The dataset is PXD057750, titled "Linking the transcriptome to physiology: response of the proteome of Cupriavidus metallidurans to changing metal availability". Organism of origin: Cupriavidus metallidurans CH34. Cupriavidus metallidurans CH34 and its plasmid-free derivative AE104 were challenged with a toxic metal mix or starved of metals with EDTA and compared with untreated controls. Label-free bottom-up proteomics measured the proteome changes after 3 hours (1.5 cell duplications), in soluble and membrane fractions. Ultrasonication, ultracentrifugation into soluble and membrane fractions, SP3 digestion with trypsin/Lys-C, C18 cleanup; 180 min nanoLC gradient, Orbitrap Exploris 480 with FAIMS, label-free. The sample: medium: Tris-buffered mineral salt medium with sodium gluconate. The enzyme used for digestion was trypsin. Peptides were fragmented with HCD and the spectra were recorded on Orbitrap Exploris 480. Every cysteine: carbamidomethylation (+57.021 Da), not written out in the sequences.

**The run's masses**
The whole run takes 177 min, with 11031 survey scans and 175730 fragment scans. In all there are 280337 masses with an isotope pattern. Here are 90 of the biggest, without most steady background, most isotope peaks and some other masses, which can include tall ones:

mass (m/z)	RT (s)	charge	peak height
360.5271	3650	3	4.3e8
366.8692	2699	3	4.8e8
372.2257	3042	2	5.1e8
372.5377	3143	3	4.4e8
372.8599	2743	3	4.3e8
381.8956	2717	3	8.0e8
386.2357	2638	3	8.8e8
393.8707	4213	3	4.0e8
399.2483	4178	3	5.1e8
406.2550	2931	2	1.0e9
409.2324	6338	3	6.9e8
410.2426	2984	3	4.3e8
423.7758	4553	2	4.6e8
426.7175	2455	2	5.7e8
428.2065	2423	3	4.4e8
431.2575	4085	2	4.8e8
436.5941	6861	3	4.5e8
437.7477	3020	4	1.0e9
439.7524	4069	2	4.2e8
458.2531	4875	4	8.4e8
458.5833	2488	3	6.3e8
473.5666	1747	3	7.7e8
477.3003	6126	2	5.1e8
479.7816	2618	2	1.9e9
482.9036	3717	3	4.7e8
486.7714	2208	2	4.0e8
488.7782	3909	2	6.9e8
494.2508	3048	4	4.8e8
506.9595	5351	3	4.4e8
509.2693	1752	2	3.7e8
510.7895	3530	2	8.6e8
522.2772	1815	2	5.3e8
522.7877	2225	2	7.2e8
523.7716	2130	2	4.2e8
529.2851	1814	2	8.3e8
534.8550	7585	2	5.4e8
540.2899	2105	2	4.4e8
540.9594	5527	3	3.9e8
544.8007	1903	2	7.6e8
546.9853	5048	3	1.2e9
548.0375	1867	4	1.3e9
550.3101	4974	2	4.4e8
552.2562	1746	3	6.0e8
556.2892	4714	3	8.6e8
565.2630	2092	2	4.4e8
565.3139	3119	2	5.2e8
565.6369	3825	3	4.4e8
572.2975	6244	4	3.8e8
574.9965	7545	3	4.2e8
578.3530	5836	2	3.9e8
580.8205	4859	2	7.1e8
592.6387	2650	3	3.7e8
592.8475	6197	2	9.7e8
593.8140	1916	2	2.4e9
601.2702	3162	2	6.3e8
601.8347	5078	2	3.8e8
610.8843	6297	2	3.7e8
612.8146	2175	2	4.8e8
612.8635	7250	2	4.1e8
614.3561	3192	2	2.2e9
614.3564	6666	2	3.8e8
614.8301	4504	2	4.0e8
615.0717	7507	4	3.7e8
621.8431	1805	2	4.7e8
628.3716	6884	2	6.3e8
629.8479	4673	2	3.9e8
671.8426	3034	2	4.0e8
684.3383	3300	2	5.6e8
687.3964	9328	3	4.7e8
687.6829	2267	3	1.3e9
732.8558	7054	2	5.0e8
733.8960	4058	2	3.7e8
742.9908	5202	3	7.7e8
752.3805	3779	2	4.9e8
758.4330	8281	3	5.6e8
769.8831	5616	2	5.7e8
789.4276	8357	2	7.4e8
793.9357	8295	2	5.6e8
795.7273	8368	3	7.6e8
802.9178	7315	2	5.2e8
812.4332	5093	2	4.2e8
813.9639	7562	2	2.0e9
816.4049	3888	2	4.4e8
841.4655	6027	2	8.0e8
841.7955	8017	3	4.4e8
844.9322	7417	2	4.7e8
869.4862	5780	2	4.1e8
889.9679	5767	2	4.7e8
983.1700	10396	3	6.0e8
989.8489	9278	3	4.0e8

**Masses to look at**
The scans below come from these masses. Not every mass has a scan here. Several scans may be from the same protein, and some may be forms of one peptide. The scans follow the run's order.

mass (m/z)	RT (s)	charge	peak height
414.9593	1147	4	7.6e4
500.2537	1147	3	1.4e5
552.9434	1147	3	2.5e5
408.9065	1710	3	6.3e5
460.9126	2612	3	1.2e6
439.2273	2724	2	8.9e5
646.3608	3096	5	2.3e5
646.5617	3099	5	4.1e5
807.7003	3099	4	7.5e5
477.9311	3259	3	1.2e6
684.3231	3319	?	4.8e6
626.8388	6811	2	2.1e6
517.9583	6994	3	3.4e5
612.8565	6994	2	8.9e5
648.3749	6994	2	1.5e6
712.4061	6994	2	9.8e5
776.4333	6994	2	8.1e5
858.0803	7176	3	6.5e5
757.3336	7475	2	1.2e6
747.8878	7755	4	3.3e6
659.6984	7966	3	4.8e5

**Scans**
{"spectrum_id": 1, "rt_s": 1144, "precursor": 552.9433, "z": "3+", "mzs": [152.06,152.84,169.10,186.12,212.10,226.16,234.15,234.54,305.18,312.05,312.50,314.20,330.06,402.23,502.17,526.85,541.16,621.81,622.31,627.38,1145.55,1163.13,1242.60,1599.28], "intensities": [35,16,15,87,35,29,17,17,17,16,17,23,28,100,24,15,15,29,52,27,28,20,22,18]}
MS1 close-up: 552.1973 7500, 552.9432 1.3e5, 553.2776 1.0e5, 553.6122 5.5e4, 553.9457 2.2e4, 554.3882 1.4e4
Ions assigned: {"internal-PA": 169.10, "internal-GK": 186.12, "b3-H2O": 212.10, "internal-KP": 226.16, "y2": 234.15, "y3": 305.18, "y6^2": 314.20, "y4": 402.23, "y12^2": 621.81, "y6": 627.38, "y11": 1145.55, "y12": 1242.60}
First choice: GTAGKPDSSDNPKPASK (90%)
Source protein: C-terminal processing peptidase (ctpA, Q1LRU0)

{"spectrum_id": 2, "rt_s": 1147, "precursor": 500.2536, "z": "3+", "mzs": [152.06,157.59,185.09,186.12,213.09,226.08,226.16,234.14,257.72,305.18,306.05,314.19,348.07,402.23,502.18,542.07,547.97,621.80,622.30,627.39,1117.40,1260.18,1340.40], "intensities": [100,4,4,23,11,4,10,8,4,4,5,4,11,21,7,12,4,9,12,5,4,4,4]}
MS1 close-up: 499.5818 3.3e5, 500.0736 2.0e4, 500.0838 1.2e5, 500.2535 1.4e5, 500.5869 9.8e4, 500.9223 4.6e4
Relative to scan 1, the neutral mass is about 158.07 Da lighter. The two peak together, so the shorter may have broken off the longer in the ion source. Recurring here: scan 1's y2, y3, y4, y6, y6^2 and y12^2.
Ions assigned: {"y2": 234.14, "y3": 305.18, "y6^2": 314.19, "y4": 402.23, "y12^2": 621.80, "y12^2 isotope": 622.30, "y6": 627.39}
First choice: AGKPDSSDNPKPASK (90%)
Source protein: C-terminal processing peptidase (ctpA, Q1LRU0)

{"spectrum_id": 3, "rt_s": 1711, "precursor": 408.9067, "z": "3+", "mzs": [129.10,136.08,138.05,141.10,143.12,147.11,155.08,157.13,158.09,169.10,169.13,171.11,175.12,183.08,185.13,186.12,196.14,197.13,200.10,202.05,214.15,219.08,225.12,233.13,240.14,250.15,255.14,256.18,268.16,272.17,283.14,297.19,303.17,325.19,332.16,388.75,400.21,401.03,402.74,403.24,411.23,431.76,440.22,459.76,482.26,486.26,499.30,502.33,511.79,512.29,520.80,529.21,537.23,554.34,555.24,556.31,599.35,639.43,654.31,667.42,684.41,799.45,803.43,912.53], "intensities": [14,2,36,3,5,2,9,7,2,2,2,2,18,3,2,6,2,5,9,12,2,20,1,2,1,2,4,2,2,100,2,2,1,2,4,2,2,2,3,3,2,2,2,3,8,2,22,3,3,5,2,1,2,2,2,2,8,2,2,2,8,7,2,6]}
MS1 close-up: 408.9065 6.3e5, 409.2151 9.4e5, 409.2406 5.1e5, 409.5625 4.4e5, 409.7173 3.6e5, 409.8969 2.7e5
Ions assigned: {"a2": 157.13, "y1-NH3": 158.09, "y1": 175.12, "b2": 185.13, "y4^2": 250.15, "y2": 303.17, "internal-PVQ": 325.19, "y4": 499.30, "y9-H2O^2": 511.79, "y9-NH3^2": 512.29, "y9^2": 520.80, "y10^2": 556.31, "y6": 684.41, "y7": 799.45, "y8": 912.53}
First choice: IAQLDGKPVQR (99%)
Source protein: C-terminal processing peptidase (ctpA, Q1LRU0)

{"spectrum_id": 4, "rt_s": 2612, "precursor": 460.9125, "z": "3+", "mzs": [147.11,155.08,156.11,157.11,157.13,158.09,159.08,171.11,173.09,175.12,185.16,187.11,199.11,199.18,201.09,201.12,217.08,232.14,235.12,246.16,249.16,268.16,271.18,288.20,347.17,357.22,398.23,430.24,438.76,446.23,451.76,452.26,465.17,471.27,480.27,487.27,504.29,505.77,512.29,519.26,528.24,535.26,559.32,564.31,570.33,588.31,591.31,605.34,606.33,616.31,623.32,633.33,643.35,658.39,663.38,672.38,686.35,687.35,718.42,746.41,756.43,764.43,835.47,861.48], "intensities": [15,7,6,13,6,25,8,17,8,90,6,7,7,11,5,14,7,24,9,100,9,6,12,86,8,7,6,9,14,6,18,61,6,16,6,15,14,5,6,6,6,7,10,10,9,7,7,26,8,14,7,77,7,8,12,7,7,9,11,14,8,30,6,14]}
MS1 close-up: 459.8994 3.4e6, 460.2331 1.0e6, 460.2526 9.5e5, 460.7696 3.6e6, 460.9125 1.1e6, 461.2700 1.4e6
Ions assigned: {"y1-H2O": 157.11, "y1-NH3": 158.09, "b2": 171.11, "y1": 175.12, "y2": 232.14, "y3": 347.17, "y7^2": 398.23, "y4": 446.23, "y10^2": 505.77, "y5": 559.32, "y6": 658.39}
First choice: GLAESGAHVIVN[Deamidated]GR (99%)
Source protein: Short-chain dehydrogenase/reductase SDR (Rmet_4076, Q1LFY2)

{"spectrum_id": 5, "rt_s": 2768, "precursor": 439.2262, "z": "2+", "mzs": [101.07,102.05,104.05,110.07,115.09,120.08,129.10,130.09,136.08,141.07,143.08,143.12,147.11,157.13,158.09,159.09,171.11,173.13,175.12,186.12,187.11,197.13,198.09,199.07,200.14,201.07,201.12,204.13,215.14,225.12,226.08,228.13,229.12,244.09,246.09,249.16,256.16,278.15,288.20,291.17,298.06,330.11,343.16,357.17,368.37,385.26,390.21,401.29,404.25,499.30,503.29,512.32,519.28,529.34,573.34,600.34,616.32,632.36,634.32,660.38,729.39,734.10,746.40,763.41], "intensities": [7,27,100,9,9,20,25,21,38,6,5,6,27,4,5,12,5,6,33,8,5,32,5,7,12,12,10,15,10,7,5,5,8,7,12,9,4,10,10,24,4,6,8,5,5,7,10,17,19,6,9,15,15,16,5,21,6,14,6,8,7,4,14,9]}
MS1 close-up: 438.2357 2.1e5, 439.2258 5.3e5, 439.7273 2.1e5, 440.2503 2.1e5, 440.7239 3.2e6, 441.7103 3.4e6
Ions assigned: {"imm. M": 104.05, "y1-H2O": 129.10, "y1-NH3": 130.09, "y1": 147.11, "y2-H2O": 186.12, "y2-NH3": 187.11, "y2": 204.13, "b2": 246.09, "y3": 291.17, "internal-NID": 343.16, "y4": 404.25, "y5": 519.28, "y6": 632.36, "y7": 746.40}
First choice: MNIDLSGK (99%)
Source protein: Short-chain dehydrogenase/reductase SDR (Rmet_4076, Q1LFY2)

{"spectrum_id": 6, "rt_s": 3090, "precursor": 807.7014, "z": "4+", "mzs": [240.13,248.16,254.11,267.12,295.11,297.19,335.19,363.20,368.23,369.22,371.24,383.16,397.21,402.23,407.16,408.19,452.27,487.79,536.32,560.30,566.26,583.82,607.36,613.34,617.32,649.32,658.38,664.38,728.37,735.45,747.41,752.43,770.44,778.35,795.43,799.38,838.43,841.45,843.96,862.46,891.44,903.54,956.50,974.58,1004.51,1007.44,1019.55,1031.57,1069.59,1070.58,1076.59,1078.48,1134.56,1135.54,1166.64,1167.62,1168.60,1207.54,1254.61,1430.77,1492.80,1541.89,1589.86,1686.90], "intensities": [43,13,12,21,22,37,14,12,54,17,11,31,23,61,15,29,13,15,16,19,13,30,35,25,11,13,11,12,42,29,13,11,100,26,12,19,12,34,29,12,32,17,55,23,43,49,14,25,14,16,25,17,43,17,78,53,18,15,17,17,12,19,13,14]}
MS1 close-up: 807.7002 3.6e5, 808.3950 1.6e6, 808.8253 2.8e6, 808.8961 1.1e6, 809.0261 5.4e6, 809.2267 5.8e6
Ions assigned: {"b3": 240.13, "internal-PAK": 297.19, "internal-PPPA": 363.20, "b4": 368.23, "internal-PIGE": 397.21, "y4": 402.23, "b10^2": 452.27, "b11^2": 487.79, "b6": 536.32, "y6": 560.30, "y12^2": 583.82, "b7": 607.36, "b22^3": 664.38, "b8": 735.45, "y8-H2O": 752.43, "y8": 770.44, "y17^2": 795.43, "y18^2": 843.96, "b10": 903.54, "y10": 956.50, "b11": 974.58, "b23^2": 1031.57, "y11": 1069.59, "y23-NH3^2": 1070.58, "precursor^3": 1076.59, "y12": 1166.64, "y31^2": 1430.77, "y16": 1492.80, "b17": 1541.89, "y17": 1589.86, "y18": 1686.90}
First choice: APAKPAAKPAAPAKPSSPPPASAPIGEPLGTPTGK (99%)
Source protein: C-terminal processing peptidase (ctpA, Q1LRU0)

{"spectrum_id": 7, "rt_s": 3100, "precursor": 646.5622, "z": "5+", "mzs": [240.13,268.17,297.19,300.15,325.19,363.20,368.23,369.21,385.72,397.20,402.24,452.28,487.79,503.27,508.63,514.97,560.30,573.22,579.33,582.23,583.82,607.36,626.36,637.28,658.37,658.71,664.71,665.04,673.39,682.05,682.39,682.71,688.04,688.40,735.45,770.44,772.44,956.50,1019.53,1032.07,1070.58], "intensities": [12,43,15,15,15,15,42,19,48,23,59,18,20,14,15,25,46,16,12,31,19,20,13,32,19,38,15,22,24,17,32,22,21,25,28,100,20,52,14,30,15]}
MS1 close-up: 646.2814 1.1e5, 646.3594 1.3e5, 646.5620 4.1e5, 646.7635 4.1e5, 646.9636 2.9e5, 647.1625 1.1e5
Ions assigned: {"b3": 240.13, "internal-PIG": 268.17, "internal-IGE": 300.15, "internal-PPPA": 363.20, "b4": 368.23, "internal-SAPI": 369.21, "y8^2": 385.72, "internal-PIGE": 397.20, "y4": 402.24, "b10^2": 452.28, "b11^2": 487.79, "y6": 560.30, "b19^3": 579.33, "y12^2": 583.82, "b7": 607.36, "y7": 673.39, "b23^3": 688.04, "b8": 735.45, "y8": 770.44, "y10": 956.50}
First choice: APAKPAAKPAAPAKPSSPPPASAPIGEPLGTPTGK selected as M+1 (90%)
Source protein: C-terminal processing peptidase (ctpA, Q1LRU0)

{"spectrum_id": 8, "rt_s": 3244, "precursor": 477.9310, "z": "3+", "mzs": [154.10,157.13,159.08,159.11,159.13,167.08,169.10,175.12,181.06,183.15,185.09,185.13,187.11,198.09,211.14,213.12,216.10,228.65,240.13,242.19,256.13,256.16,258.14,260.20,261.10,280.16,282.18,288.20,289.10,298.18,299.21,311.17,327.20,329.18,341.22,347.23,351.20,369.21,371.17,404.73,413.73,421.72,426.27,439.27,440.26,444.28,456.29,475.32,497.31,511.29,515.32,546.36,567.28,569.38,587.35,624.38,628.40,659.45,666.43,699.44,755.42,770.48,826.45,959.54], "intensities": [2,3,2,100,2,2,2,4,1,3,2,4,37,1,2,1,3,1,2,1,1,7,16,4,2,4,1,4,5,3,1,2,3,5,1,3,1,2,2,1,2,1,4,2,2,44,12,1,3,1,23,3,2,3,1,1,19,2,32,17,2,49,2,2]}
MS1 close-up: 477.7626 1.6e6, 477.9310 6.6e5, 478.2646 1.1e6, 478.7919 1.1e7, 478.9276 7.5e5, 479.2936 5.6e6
Ions assigned: {"b2-H2O": 198.09, "b2": 216.10, "y4": 475.32, "y5": 546.36, "y6": 659.45, "y9": 959.54}
First choice: SQASVDNALASLKK (60%); alternatively other (40%)
Source protein: Short-chain dehydrogenase/reductase SDR (Rmet_4076, Q1LFY2), if the peptide is right
Looks chimeric with: SVAAIAPSLK (2+, m/z 478.79): b2 187.11, b3 258.14, y2 260.20, b4 329.18, y3 347.23, y4 444.28, y5 515.32, y6 628.40, y7 699.44, y8 770.48

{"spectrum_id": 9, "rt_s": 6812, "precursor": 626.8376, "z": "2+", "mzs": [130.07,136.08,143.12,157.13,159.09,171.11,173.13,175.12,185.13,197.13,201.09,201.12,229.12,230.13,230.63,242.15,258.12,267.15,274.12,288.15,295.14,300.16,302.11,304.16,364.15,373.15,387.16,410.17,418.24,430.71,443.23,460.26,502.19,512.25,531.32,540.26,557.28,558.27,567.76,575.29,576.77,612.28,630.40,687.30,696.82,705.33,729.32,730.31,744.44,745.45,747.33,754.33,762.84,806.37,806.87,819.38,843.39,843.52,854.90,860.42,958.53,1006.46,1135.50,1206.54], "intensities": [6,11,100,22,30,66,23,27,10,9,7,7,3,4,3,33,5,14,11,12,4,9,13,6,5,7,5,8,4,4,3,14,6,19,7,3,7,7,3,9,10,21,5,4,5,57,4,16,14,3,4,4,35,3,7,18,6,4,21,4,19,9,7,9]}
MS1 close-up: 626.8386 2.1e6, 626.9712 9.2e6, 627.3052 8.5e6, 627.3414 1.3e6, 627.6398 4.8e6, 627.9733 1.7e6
Ions assigned: {"y1": 175.12, "a2": 267.15, "b2": 295.14, "b3": 410.17, "y4": 418.24, "y5": 531.32, "y6": 630.40, "b6-NH3": 705.33, "y7": 744.44, "y9": 958.53}
First choice: FFDVNVLSGVR (99%)
Source protein: Short-chain dehydrogenase/reductase SDR (Rmet_4076, Q1LFY2)
Looks chimeric with: GLALDWAEYIGDDRER (3+, m/z 626.97): b2 171.11, b3 242.15, y2 304.16, y3 460.26, y4 575.29, y7 860.42

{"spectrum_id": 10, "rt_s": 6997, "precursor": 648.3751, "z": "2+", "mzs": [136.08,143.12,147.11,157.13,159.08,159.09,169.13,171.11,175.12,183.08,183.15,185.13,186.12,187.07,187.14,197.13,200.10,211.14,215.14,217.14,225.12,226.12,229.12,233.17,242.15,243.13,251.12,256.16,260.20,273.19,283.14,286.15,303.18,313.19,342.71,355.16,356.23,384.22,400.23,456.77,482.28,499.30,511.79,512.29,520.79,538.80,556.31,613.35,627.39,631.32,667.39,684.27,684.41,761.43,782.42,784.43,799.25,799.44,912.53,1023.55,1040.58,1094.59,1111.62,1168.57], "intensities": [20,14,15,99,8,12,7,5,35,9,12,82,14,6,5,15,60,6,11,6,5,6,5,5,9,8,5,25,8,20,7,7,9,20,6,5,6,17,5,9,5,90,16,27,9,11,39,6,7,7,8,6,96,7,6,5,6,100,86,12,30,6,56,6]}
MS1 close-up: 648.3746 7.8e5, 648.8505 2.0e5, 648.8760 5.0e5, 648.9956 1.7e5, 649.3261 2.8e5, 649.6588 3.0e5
Relative to scan 3, the neutral mass is about 71.04 Da heavier. Recurring here: scan 3's y1, y2, y4, y6, y7, y8, y9^2 and y10^2. Moved by the same mass: that scan's b2 to 256.16 (b3 here).
Ions assigned: {"a2": 157.13, "internal-PV-CO": 169.13, "y1": 175.12, "b2": 185.13, "internal-GK": 186.12, "internal-PV": 197.13, "internal-AQ": 200.10, "internal-LD": 229.12, "internal-QL": 242.15, "b3": 256.16, "y2": 303.18, "internal-IAQ": 313.19, "y6^2": 342.71, "a4": 356.23, "b4": 384.22, "y7^2": 400.23, "y8^2": 456.77, "y4": 499.30, "y9-H2O^2": 511.79, "y9-NH3^2": 512.29, "y9^2": 520.79, "y10^2": 556.31, "y5": 627.39, "y6-NH3": 667.39, "y6": 684.41, "y7-NH3": 782.42, "y7": 799.44, "y8": 912.53, "y9-NH3": 1023.55, "y9": 1040.58, "y10-NH3": 1094.59, "y10": 1111.62}
First choice: AIAQLDGKPVQR (99%)
Source protein: C-terminal processing peptidase (ctpA, Q1LRU0)

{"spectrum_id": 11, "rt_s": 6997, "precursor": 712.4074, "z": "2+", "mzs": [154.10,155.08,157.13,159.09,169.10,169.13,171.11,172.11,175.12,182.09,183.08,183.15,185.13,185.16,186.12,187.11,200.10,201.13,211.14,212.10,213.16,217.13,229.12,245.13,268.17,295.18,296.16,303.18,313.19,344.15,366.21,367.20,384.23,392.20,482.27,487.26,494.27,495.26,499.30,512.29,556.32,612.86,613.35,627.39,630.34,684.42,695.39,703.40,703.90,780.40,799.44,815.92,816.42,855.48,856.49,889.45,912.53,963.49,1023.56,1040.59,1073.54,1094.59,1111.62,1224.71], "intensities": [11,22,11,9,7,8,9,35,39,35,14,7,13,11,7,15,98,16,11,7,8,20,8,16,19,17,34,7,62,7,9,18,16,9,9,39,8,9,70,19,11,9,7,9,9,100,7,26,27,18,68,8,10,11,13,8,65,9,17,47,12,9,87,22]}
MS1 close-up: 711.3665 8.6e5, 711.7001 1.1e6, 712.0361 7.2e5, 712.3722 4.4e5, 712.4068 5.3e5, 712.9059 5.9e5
Against scan 10, the neutral mass is about 128.06 Da heavier. The two peak together, so the shorter may have broken off the longer in the ion source. Recurring here: scan 10's y4, y5, y6, y7, y8, y9, y10 and y10^2. Shifted by that mass: scan 10's b2 to 313.19 (b3 here), b3 to 384.23 (b4 here), b4 to 512.29 (b5 here).
Ions assigned: {"internal-AI-CO": 157.13, "a2": 172.11, "y1": 175.12, "b2-H2O": 182.09, "b2-NH3": 183.08, "internal-AI": 185.13, "internal-GK": 186.12, "b2": 200.10, "internal-LD": 229.12, "b3-H2O": 295.18, "b3-NH3": 296.16, "y2": 303.18, "b3": 313.19, "b4-H2O": 366.21, "b4-NH3": 367.20, "b4": 384.23, "y4-NH3": 482.27, "b5-H2O": 494.27, "y4": 499.30, "b5": 512.29, "y10^2": 556.32, "y11^2": 612.86, "y5": 627.39, "y6": 684.42, "precursor-H2O^2": 703.40, "precursor-NH3^2": 703.90, "y7": 799.44, "y8": 912.53, "y9-NH3": 1023.56, "y9": 1040.59, "y10-NH3": 1094.59, "y10": 1111.62, "y11": 1224.71}
First choice: QAIAQLDGKPVQR (99%)
Source protein: C-terminal processing peptidase (ctpA, Q1LRU0)

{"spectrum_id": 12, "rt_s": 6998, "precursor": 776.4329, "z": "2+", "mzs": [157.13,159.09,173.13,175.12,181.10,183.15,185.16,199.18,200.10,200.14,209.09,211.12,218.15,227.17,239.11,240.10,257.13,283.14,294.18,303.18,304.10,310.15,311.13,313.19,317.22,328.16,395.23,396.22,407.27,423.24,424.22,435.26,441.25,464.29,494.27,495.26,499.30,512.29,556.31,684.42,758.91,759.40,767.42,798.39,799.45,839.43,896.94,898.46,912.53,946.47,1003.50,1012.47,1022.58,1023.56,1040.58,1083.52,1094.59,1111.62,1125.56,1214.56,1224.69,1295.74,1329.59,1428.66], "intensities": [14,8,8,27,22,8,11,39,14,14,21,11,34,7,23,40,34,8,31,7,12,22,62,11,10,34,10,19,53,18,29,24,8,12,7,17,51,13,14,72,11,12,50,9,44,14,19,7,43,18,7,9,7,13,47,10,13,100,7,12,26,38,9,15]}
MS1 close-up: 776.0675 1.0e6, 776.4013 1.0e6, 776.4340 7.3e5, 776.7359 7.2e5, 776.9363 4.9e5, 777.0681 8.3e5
Against scan 11, the neutral mass is about 128.05 Da heavier. The two peak together, so the shorter may have broken off the longer in the ion source. Recurring here: that scan's y2, y4, y6, y7, y8, y9, y10 and y10^2. Shifted by that mass: scan 11's b2 to 328.16 (b3 here), b3 to 441.25 (b4 here), b4 to 512.29 (b5 here).
Ions assigned: {"y1": 175.12, "internal-QA": 200.10, "b2-H2O": 239.11, "b2-NH3": 240.10, "b2": 257.13, "y2": 303.18, "b3-H2O": 310.15, "b3-NH3": 311.13, "internal-QAI": 313.19, "b3": 328.16, "b4-H2O": 423.24, "b4-NH3": 424.22, "b4": 441.25, "b5-H2O": 494.27, "b5-NH3": 495.26, "y4": 499.30, "b5": 512.29, "y10^2": 556.31, "y6": 684.42, "y7": 799.45, "y8": 912.53, "y9-H2O": 1022.58, "y9-NH3": 1023.56, "y9": 1040.58, "y10-NH3": 1094.59, "y10": 1111.62, "y12": 1295.74}
First choice: QQAIAQLDGKPVQR (99%)
Source protein: C-terminal processing peptidase (ctpA, Q1LRU0)

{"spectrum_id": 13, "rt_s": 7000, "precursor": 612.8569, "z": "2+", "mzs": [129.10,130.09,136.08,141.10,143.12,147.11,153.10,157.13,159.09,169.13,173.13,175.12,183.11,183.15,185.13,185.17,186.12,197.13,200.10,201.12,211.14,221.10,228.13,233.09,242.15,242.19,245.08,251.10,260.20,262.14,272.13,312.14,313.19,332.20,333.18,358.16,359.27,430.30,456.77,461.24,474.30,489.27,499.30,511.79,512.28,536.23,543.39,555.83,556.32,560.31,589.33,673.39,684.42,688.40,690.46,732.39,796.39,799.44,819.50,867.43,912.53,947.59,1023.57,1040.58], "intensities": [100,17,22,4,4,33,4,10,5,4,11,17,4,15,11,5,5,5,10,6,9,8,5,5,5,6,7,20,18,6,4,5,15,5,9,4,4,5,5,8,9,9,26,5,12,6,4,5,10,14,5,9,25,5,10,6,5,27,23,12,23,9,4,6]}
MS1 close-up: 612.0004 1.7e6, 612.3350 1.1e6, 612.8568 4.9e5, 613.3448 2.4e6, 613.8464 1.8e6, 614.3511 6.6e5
The same neutral mass as scan 3, in a different charge state, but 88 min later. The peaks in common include scan 3's b2, y1, y4, y6, y7, y8 and y10^2.
Ions assigned: {"a2": 157.13, "y1": 175.12, "b2": 185.13, "b3": 313.19, "y8^2": 456.77, "y4": 499.30, "y9-H2O^2": 511.79, "y9-NH3^2": 512.28, "y10^2": 556.32, "y6": 684.42, "y7": 799.44, "y8": 912.53, "y9-NH3": 1023.57, "y9": 1040.58}
First choice: IAQLDGKPVQR (99%)
Source protein: C-terminal processing peptidase (ctpA, Q1LRU0)

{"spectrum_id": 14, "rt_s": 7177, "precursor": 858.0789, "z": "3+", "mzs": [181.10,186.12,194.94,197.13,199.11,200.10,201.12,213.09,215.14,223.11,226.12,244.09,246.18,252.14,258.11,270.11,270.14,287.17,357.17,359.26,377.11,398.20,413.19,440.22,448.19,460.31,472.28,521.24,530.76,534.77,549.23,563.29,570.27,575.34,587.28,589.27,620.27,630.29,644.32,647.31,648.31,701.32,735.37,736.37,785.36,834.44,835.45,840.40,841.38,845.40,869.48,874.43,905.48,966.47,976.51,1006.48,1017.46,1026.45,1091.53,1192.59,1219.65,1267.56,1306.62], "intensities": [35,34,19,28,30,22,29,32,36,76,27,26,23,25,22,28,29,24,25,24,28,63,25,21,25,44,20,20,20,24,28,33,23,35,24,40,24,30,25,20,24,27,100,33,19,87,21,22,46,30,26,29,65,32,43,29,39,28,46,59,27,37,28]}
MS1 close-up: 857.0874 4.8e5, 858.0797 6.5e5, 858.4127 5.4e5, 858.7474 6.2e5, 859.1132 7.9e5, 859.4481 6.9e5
Ions assigned: {"a2": 223.11, "internal-AGD": 244.09, "y2": 246.18, "internal-DAA": 258.11, "internal-PTA": 270.14, "internal-AGDL": 357.17, "y3": 359.26, "internal-CDT": 377.11, "internal-PTAQ": 398.20, "y4": 460.31, "y5": 575.34, "b6-H2O": 630.29, "b7-H2O": 701.32, "y6": 735.37, "y7": 834.44, "y8": 905.48, "y9": 976.51, "b10-H2O": 1006.48, "y10": 1091.53, "y11": 1192.59, "b13": 1267.56}
First choice: SYPTAQATGFAGDLTDAAVCDTLVK (90%)
Source protein: Short-chain dehydrogenase/reductase SDR (Rmet_4076, Q1LFY2)

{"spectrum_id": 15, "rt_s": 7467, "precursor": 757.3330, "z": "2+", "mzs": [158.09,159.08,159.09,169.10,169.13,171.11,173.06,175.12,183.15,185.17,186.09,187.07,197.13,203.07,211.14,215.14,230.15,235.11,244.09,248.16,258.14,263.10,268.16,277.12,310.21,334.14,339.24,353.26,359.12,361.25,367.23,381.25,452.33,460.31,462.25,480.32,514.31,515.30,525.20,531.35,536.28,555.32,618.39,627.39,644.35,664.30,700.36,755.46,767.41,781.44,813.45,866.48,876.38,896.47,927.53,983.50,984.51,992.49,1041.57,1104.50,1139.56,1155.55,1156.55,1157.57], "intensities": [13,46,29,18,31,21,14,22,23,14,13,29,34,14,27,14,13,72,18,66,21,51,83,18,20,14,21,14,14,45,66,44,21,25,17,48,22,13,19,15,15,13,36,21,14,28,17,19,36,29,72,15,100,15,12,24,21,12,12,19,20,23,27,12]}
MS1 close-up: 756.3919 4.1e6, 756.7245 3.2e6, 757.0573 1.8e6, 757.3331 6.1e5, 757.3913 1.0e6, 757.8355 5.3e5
Ions assigned: {"y1-NH3": 158.09, "imm. W": 159.09, "y1": 175.12, "a2": 235.11, "b2": 263.10, "y3": 462.25, "b4": 525.20, "y5": 664.30, "y7": 876.38, "y9": 1104.50}
First choice: DFFDIPDSDWTR (99%)
Source protein: Short-chain dehydrogenase/reductase SDR (Rmet_4076, Q1LFY2)

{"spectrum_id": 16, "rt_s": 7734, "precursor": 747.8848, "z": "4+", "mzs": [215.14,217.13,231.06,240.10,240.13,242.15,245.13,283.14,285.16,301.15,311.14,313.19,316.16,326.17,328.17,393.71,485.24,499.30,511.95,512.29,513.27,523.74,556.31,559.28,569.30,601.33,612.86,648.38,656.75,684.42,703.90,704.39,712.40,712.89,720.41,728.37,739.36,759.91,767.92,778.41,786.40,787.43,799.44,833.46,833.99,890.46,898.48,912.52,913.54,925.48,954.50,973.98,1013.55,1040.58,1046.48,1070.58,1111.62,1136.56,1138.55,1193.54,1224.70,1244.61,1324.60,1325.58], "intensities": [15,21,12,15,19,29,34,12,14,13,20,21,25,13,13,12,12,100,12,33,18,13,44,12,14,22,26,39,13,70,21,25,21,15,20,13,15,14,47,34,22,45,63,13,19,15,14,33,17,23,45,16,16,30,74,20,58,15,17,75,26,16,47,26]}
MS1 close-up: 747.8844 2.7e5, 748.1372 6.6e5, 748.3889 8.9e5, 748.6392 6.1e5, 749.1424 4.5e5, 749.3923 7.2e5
Relative to scan 12, this peptide measures about 1436.66 Da heavier. Shared peaks include that scan's y4, y6, y7, y8, y9, y10 and y10^2.
Ions assigned: {"internal-DD": 231.06, "internal-LQ": 242.15, "internal-ML": 245.13, "internal-DGK": 301.15, "internal-QAI": 313.19, "internal-PVE": 326.17, "y4": 499.30, "y9-NH3^2": 512.29, "b10^2": 523.74, "y10^2": 556.31, "b5": 601.33, "y11^2": 612.86, "y12^2": 648.38, "y6": 684.42, "y13-NH3^2": 703.90, "y13^2": 712.40, "b7-NH3": 728.37, "y14-NH3^2": 767.92, "y7": 799.44, "y16^2": 898.48, "y8": 912.52, "y9": 1040.58, "b10": 1046.48, "y10": 1111.62, "b11": 1193.54, "y11": 1224.70, "b12": 1324.60}
First choice: KPVEFGSADDFMLQQAIAQLDGKPVQR (99%)
Source protein: C-terminal processing peptidase (ctpA, Q1LRU0)

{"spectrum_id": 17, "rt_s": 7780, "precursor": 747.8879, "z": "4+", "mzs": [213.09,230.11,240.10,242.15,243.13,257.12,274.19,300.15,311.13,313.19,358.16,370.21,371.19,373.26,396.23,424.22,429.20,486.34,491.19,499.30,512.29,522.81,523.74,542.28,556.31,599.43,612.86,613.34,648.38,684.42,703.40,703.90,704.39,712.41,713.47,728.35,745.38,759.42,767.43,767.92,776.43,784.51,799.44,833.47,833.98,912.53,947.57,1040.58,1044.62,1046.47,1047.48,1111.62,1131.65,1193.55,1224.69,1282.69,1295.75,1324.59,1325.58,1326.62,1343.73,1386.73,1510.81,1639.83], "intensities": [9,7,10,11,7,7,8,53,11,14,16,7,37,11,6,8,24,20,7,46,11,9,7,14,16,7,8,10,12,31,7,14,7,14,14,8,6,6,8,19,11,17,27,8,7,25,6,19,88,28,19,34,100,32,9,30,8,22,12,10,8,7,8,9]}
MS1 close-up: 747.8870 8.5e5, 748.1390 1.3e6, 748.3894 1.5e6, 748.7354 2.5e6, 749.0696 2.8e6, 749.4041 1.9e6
The same precursor as scan 16. Recurring here: scan 16's y8, y9, y10, y10^2, y11, y11^2, y12^2 and y13^2.
Ions assigned: {"internal-QAI": 313.19, "internal-LQQ": 370.21, "y4": 499.30, "y9-NH3^2": 512.29, "b10^2": 523.74, "y10^2": 556.31, "y11^2": 612.86, "y12^2": 648.38, "y6": 684.42, "y13-H2O^2": 703.40, "y13-NH3^2": 703.90, "y13^2": 712.41, "b7-NH3": 728.35, "b7": 745.38, "y14-H2O^2": 767.43, "y14-NH3^2": 767.92, "y14^2": 776.43, "y7": 799.44, "y8": 912.53, "y9": 1040.58, "b10": 1046.47, "y10": 1111.62, "b11": 1193.55, "y11": 1224.69, "y12": 1295.75, "b12": 1324.59}
First choice: KPVEFGSADDFMLQQAIAQLDGKPVQR (99%)
Source protein: C-terminal processing peptidase (ctpA, Q1LRU0)

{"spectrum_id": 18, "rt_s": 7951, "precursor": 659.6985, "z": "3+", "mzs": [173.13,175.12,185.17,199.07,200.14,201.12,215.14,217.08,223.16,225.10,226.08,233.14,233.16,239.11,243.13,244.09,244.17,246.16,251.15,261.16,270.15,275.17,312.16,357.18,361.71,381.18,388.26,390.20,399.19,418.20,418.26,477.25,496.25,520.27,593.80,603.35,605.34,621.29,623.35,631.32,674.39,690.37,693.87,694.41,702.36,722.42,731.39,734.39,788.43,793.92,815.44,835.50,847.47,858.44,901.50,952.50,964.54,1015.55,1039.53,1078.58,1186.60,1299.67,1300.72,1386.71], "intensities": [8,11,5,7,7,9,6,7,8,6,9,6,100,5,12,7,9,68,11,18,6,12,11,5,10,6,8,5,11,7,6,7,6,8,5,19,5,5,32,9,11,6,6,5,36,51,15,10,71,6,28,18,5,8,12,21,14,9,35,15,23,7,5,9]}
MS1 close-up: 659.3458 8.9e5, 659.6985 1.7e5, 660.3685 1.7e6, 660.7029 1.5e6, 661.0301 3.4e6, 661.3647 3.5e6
Ions assigned: {"b2": 239.11, "y2": 244.17, "y4": 520.27, "b6": 621.29, "y6": 690.37, "b7": 734.39, "b8": 847.47, "b16-H2O^2": 858.44}
First choice: THPAVDILVNNLGIFEPK (40%); alternatively other (60%)
Source protein: Short-chain dehydrogenase/reductase SDR (Rmet_4076, Q1LFY2), if the peptide is right
Looks chimeric with: HLGTTIVIENLGGAGGTIGAK (3+, m/z 660.37): y3 275.17, b6 623.35, b7 722.42, b8 835.50, y11 901.50, b9 964.54, y12 1015.55, b10 1078.58

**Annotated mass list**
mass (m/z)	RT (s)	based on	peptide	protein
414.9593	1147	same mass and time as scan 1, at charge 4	GTAGKPDSSDNPKPASK	ctpA
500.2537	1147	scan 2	AGKPDSSDNPKPASK	ctpA
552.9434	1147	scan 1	GTAGKPDSSDNPKPASK	ctpA
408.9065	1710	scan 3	IAQLDGKPVQR	ctpA
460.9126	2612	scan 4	GLAESGAHVIVN[Deamidated]GR	Short-chain dehydrogenase/reductase SDR (Q1LFY2)
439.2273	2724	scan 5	MNIDLSGK	Short-chain dehydrogenase/reductase SDR (Q1LFY2)
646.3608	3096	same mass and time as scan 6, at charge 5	APAKPAAKPAAPAKPSSPPPASAPIGEPLGTPTGK	ctpA
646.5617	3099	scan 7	APAKPAAKPAAPAKPSSPPPASAPIGEPLGTPTGK selected as M+1	ctpA
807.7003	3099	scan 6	APAKPAAKPAAPAKPSSPPPASAPIGEPLGTPTGK	ctpA
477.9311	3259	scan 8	SQASVDNALASLKK (uncertain)	Short-chain dehydrogenase/reductase SDR (Q1LFY2), if the peptide is right
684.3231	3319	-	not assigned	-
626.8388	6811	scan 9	FFDVNVLSGVR	Short-chain dehydrogenase/reductase SDR (Q1LFY2)
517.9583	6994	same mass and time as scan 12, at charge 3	QQAIAQLDGKPVQR	ctpA
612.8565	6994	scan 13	IAQLDGKPVQR	ctpA
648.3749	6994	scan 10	AIAQLDGKPVQR	ctpA
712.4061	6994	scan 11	QAIAQLDGKPVQR	ctpA
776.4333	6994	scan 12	QQAIAQLDGKPVQR	ctpA
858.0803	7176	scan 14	SYPTAQATGFAGDLTDAAVCDTLVK	Short-chain dehydrogenase/reductase SDR (Q1LFY2)
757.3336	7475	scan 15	DFFDIPDSDWTR	Short-chain dehydrogenase/reductase SDR (Q1LFY2)
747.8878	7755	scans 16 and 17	KPVEFGSADDFMLQQAIAQLDGKPVQR	ctpA
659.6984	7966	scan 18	THPAVDILVNNLGIFEPK (only a guess)	Short-chain dehydrogenase/reductase SDR (Q1LFY2), if the peptide is right

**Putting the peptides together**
- Scans 1, 2, 3, 6, 7, 10, 11, 12, 13, 16 and 17: 8 peptides of C-terminal processing peptidase (ctpA, Q1LRU0). These scans cover residues 448-474 and 483-534 of its 535 residues.
- Scans 4, 5, 9, 14 and 15: 5 peptides of Short-chain dehydrogenase/reductase SDR (Rmet_4076, Q1LFY2). These scans cover residues 1-8, 26-39, 54-78 and 97-119 of its 264 residues. Scans 8 and 18 may belong here too.